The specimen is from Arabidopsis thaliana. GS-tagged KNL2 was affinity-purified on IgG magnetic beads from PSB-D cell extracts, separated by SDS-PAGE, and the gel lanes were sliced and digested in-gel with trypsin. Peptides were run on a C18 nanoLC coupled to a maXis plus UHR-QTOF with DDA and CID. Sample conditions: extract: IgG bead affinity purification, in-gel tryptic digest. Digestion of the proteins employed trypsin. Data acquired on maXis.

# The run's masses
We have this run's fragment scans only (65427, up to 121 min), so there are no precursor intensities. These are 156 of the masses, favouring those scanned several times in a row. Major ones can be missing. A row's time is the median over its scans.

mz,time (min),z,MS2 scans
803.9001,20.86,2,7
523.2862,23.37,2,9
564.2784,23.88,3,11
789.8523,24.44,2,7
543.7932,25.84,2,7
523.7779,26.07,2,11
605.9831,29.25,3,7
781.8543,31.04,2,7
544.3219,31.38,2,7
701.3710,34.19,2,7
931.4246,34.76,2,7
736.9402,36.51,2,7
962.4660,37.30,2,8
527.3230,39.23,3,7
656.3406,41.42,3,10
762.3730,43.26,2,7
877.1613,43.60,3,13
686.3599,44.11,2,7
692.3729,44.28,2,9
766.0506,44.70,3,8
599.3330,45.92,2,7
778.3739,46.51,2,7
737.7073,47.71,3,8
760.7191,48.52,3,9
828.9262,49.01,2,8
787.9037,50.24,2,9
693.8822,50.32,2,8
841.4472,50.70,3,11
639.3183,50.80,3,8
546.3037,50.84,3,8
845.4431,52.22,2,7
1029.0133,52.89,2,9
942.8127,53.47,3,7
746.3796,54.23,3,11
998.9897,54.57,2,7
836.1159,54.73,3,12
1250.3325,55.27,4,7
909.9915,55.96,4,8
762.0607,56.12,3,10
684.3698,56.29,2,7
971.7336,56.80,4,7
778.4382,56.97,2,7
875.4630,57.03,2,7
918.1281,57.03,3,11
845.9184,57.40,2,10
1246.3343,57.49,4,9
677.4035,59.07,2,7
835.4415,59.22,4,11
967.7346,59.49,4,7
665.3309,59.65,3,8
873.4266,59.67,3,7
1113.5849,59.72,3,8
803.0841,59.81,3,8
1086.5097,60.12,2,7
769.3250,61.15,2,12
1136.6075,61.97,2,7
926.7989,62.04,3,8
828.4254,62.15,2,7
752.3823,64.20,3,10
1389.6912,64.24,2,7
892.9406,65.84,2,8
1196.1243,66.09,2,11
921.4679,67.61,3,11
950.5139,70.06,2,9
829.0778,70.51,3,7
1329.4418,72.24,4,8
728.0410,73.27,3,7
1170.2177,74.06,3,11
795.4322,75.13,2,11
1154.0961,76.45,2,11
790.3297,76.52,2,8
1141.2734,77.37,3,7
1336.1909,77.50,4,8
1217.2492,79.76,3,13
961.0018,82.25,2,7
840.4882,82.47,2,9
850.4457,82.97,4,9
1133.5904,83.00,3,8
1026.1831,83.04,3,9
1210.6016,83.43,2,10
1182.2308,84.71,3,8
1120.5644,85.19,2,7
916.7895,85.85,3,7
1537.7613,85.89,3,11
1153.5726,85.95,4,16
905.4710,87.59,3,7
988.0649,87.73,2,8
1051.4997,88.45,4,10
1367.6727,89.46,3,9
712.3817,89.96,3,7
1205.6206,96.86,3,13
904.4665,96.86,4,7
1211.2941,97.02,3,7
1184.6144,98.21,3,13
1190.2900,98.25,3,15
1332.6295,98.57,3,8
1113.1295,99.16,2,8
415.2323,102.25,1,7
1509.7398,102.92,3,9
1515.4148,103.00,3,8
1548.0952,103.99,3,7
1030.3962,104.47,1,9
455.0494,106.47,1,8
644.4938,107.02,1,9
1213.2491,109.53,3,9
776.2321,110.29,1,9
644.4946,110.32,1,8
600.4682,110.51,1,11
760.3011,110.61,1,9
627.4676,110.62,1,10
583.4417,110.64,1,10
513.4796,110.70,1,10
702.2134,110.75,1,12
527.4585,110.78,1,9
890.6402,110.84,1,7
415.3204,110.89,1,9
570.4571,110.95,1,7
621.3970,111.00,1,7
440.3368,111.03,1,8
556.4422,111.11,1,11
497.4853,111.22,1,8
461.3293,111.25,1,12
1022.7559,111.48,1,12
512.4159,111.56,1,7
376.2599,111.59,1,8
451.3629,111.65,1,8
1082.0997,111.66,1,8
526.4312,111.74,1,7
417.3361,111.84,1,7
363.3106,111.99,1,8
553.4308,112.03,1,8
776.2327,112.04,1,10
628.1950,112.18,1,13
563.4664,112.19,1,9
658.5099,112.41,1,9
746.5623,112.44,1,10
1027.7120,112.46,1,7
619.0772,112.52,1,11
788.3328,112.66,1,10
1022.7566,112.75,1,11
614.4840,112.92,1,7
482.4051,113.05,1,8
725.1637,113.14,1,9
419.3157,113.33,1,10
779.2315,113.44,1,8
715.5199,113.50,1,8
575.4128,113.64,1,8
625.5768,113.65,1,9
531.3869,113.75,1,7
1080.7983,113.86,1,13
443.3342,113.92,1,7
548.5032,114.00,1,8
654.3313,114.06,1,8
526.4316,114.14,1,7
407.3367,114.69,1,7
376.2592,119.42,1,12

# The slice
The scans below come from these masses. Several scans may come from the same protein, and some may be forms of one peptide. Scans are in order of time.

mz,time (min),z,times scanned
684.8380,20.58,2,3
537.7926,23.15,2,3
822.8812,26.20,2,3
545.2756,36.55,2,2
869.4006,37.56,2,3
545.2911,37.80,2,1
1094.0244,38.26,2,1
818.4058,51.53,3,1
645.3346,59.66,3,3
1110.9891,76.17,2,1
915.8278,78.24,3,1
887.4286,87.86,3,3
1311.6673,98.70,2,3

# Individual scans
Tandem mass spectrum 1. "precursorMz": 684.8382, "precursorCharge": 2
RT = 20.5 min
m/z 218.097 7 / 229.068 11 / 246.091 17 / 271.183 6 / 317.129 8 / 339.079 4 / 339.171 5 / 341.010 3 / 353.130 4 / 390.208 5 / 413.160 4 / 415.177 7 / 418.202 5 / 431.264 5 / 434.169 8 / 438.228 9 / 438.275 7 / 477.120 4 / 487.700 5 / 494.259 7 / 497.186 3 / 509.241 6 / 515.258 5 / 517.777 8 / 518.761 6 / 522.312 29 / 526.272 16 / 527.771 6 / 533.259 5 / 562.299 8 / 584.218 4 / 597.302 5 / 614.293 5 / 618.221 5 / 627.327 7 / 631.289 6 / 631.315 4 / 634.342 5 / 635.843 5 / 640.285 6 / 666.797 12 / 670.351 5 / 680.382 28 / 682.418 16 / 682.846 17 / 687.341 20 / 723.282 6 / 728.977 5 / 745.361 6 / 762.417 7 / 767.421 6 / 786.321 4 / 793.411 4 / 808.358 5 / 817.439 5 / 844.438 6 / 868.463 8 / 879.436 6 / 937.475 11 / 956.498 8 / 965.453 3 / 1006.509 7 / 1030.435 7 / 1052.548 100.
Peptide: NMAPSTSGTPIHR
P(correct): 0.99
Marked peaks:
y4 522.31
y6 680.38
y7 767.42
y8 868.46
y10 1052.55
y11++ 562.30
b2 246.09
b3 317.13
y9-H2O 937.48
y10-H2O++ 517.78
b2-NH3 229.07
a2 218.10

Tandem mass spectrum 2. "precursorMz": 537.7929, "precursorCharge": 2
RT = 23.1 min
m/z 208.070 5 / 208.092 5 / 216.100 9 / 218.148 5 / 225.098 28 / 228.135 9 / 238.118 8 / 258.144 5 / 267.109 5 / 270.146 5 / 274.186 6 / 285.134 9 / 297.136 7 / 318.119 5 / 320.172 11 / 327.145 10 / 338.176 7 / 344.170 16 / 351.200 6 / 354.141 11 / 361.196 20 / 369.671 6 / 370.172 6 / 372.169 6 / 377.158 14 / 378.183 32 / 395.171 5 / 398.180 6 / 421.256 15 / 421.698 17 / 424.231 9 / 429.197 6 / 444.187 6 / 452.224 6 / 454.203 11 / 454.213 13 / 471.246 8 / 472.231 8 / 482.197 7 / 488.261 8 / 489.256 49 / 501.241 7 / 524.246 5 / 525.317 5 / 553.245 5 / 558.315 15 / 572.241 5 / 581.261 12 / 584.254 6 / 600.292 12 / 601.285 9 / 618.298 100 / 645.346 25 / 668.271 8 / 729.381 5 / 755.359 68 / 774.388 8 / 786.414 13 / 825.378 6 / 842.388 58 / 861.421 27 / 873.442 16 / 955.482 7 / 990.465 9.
Peptide: unidentified

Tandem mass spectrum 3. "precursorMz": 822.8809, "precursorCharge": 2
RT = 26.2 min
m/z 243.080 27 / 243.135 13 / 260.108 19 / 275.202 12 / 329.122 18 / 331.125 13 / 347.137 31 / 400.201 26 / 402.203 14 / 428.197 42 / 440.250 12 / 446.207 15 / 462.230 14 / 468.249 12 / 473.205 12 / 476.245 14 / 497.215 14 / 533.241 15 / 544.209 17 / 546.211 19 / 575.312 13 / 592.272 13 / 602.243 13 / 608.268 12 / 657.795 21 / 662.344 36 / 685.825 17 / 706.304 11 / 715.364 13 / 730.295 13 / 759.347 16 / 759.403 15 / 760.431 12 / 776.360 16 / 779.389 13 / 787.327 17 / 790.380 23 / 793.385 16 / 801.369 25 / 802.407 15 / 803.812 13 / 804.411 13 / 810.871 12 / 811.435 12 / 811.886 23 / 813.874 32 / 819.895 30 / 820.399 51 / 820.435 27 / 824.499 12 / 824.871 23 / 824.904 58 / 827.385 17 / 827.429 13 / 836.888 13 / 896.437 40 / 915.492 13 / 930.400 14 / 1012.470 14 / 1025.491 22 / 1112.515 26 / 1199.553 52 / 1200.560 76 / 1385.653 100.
Peptide: MQSVSSEAYSVNSQK
P(correct): 0.99
Marked peaks:
y4 476.25
y5 575.31
y6 662.34
y8 896.44
y9 1025.49
y10 1112.52
y11 1199.55
y13 1385.65
b2 260.11
b3 347.14
b4 446.21
b5 533.24
b2-NH3 243.08
b3-H2O 329.12
b4-H2O 428.20
precursor-H2O++ 813.87
y11 isotope 1200.56

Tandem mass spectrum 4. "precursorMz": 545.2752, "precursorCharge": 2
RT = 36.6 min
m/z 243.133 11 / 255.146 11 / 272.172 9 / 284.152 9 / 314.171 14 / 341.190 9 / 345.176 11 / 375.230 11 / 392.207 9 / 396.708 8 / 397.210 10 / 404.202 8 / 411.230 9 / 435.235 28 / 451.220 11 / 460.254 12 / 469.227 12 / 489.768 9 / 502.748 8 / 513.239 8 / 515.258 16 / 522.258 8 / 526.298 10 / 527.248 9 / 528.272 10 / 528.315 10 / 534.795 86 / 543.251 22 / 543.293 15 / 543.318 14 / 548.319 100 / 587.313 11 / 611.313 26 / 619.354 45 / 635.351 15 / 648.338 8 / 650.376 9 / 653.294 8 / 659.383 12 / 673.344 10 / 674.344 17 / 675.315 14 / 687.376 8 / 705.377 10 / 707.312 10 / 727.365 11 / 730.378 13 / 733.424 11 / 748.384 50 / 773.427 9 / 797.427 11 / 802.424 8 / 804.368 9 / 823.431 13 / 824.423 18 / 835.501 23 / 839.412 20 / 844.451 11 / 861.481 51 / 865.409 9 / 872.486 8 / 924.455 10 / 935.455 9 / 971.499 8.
Peptide: unidentified

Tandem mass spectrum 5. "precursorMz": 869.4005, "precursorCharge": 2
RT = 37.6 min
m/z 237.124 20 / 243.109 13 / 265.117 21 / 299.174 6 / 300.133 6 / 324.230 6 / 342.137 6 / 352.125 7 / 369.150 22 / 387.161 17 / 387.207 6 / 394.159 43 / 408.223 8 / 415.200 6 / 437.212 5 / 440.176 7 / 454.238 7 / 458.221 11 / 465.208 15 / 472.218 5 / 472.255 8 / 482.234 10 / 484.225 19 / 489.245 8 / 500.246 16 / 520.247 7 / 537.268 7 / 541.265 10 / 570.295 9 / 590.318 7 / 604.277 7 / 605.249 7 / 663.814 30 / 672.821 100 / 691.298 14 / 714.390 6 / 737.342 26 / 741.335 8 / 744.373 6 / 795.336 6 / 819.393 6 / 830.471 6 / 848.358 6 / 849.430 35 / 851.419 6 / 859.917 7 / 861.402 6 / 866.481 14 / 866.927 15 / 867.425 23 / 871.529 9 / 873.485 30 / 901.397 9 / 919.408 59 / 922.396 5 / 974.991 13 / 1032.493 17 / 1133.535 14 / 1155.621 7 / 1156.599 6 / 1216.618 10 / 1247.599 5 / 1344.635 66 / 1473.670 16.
Peptide: TYEPNTIDLSDQGER
P(correct): 0.99
Marked peaks:
y4 489.25
y6 691.30
y8 919.41
y9 1032.49
y10 1133.54
y12 1344.64
y12++ 672.82
y13 1473.67
y13++ 737.34
b2 265.12
b3 394.16
b5 605.25
b7 819.39
y4-NH3 472.22
y8-H2O 901.40
y12-H2O++ 663.81
a2 237.12

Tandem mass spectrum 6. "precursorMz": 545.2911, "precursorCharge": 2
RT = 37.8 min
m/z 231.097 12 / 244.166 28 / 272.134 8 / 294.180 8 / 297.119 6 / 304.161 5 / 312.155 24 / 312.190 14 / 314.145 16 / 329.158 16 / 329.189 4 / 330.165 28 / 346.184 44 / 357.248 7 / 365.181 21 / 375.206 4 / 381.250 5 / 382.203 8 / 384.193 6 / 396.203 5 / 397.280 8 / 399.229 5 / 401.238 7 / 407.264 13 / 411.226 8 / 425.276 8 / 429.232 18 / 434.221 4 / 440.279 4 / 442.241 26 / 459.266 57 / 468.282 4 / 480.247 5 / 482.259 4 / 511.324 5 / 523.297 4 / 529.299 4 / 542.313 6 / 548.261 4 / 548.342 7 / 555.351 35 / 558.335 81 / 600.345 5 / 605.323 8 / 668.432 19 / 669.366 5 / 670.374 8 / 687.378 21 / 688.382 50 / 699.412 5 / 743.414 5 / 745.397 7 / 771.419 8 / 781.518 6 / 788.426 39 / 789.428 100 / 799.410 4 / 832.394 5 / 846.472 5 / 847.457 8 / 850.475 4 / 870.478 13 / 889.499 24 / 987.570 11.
Peptide: not identified

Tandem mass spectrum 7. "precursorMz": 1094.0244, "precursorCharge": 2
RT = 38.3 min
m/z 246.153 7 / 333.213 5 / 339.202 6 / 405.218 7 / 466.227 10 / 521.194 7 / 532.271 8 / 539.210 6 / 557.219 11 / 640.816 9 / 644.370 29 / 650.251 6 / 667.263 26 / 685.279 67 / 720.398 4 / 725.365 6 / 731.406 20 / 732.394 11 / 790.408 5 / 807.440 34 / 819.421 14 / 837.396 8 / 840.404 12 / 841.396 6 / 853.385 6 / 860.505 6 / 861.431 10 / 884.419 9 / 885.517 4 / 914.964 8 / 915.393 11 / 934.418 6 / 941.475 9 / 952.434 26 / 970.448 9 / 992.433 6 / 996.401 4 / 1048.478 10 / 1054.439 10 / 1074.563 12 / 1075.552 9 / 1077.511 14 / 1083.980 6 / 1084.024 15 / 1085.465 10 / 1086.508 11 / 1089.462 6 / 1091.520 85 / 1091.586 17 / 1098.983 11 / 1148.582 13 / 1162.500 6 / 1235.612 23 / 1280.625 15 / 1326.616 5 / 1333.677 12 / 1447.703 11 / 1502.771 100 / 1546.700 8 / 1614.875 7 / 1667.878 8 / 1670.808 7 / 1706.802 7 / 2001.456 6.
Peptide: EDNPTQPAVSTSVESIQEQK
P(correct): 0.90
Marked peaks:
y4 532.27
y6 732.39
y7 861.43
y10 1148.58
y11 1235.61
y14 1502.77
y17++ 914.96
b5 557.22
b6 685.28
b9 952.43
b13 1326.62
b5-H2O 539.21
b6-H2O 667.26
b9-H2O 934.42

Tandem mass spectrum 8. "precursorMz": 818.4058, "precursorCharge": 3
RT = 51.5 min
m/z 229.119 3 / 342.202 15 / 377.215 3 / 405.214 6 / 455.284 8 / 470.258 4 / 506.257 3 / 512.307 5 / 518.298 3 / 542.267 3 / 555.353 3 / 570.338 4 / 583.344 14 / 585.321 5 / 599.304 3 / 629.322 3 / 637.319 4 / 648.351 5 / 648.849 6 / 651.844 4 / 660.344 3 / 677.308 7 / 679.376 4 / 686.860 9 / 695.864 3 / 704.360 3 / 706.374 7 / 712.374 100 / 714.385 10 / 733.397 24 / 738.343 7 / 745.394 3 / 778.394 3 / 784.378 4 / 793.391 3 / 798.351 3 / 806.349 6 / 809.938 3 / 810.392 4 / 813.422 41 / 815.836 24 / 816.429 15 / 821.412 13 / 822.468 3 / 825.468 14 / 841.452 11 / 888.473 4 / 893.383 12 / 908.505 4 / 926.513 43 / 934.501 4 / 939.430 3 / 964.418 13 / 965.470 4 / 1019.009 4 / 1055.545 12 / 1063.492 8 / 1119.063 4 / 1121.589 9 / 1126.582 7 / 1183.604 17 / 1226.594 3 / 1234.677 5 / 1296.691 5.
Peptide: VLSEHLPDLVDTAVASEGGTEDAK
P(correct): 0.90
Marked peaks:
y7 677.31
y8 806.35
y9 893.38
y10 964.42
y11 1063.49
b6 679.38
b12++ 660.34
b13++ 695.86
b14++ 745.39
b13-H2O++ 686.86

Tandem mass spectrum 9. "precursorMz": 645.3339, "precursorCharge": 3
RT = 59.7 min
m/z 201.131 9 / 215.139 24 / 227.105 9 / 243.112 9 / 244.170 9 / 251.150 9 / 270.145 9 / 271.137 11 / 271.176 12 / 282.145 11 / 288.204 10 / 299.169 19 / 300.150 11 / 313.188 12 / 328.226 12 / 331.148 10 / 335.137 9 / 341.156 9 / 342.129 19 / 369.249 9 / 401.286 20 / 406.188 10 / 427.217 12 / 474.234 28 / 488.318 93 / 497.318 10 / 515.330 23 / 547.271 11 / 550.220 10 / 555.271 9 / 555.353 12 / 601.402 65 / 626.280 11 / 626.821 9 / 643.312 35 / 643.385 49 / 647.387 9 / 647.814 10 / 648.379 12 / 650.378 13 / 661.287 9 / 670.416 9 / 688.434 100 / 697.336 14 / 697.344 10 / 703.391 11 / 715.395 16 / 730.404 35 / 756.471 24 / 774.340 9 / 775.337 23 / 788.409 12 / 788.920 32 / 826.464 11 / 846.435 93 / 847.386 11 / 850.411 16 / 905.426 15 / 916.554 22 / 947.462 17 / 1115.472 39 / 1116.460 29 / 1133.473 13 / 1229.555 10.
Peptide: ELDDYRPEDISLSLLR
P(correct): 0.99
Marked peaks:
y2 288.20
y3 401.29
y4 488.32
y5 601.40
y6 688.43
y13++ 788.92
y14++ 846.44
b9 1133.47
y2-NH3 271.18
b6-H2O 774.34
b9-H2O 1115.47
a2 215.14
internal PED 342.13

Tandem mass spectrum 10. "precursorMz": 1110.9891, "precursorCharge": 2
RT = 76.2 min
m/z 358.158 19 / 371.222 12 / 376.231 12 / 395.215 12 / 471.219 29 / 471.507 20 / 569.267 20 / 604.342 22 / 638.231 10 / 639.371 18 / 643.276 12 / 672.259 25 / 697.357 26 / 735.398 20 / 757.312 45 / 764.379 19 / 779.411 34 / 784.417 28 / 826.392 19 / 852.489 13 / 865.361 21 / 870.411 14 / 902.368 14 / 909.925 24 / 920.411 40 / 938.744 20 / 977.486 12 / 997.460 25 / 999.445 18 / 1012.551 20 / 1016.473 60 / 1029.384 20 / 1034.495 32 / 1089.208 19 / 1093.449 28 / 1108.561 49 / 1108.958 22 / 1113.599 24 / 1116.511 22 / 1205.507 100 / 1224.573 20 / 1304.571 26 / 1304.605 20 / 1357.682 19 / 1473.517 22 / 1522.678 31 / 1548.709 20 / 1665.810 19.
Peptide: GDNSAIDMLVGDIYGGMDYSK
P(correct): 0.90
Marked peaks:
y5 643.28
y7 757.31
y11 1205.51
y12 1304.57
y14 1548.71
b10 1016.47
y8-H2O 902.37
b10-NH3 999.45

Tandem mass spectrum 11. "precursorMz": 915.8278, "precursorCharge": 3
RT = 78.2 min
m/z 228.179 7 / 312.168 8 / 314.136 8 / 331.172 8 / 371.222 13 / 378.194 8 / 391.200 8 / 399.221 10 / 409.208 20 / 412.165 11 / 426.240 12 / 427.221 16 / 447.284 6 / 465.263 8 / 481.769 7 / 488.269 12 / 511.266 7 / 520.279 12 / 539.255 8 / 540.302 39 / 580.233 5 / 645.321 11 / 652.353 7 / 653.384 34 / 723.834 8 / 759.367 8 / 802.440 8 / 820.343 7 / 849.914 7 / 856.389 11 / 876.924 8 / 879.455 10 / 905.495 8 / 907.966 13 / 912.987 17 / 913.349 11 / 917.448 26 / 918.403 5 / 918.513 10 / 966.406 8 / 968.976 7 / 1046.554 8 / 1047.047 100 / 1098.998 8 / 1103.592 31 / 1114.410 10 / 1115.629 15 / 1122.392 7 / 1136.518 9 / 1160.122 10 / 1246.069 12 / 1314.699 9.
Peptide: DPTILLPNQSDDISHLALDIGGSLIK
P(correct): 0.60
Marked peaks:
y20++ 1047.05
y21++ 1103.59
y22++ 1160.12
b3 314.14
b4 427.22
b5 540.30
b6 653.38
b4-H2O 409.21
a4 399.22

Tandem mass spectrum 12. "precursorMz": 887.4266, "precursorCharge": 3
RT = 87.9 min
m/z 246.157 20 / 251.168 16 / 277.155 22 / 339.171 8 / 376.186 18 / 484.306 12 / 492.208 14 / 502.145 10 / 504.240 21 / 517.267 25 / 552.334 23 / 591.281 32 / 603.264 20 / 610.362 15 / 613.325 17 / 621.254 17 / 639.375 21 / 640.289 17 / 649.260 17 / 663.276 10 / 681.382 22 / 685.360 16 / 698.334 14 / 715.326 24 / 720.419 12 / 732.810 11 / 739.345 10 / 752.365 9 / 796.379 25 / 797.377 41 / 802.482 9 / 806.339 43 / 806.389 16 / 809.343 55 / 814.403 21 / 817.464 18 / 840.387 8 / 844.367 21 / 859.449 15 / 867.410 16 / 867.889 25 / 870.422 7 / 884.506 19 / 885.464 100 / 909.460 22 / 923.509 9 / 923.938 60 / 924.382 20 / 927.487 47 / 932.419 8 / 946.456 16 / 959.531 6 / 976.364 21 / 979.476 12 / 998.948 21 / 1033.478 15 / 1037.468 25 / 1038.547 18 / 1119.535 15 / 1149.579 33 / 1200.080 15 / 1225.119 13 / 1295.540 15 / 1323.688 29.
Peptide: ENEASLAVLPDLLEELDSMSEEAR
P(correct): 0.90
Marked peaks:
y2 246.16
y4 504.24
y5 591.28
y7 809.34
y8 924.38
y9 1037.47
y11 1295.54
y15++ 867.41
y16++ 923.94
b7 715.33
b8 814.40
b9 927.49
y13-H2O++ 752.37
y22-H2O++ 1200.08
b8-H2O 796.38
b8-NH3 797.38
b9-H2O 909.46

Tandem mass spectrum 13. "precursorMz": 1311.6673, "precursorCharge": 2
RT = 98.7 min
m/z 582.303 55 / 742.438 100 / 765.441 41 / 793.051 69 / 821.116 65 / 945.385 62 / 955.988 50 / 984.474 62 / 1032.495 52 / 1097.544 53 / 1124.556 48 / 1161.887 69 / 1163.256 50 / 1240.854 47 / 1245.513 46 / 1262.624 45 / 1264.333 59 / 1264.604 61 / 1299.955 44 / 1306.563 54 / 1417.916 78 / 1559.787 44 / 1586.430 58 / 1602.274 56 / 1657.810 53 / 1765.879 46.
Peptide: no peptide assigned

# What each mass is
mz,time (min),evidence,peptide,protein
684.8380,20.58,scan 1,NMAPSTSGTPIHR,PANK2
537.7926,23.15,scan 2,unassigned,-
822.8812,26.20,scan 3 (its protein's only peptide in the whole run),MQSVSSEAYSVNSQK,FAX3 (rests on one peptide)
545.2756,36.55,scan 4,unassigned,-
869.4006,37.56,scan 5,TYEPNTIDLSDQGER,PANK2
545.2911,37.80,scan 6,unassigned,-
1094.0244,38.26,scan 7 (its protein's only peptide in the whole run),EDNPTQPAVSTSVESIQEQK,JMJ27 (rests on one peptide)
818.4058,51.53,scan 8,VLSEHLPDLVDTAVASEGGTEDAK,PANK2
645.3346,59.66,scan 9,ELDDYRPEDISLSLLR,PANK2
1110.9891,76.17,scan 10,GDNSAIDMLVGDIYGGMDYSK,PANK2
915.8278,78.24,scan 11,DPTILLPNQSDDISHLALDIGGSLIK (uncertain),"PANK2, if the peptide is right"
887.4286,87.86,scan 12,ENEASLAVLPDLLEELDSMSEEAR,PANK2
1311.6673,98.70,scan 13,unassigned,-

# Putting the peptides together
- Scans 1, 5, 8, 9, 10 and 12: 6 peptides of Pantothenate kinase 2 (PANK2, Q8L5Y9). These scans cover residues 31-43, 297-317, 338-353, 533-547, 553-576 and 632-655 of its 901 residues. Scan 11 may belong here too.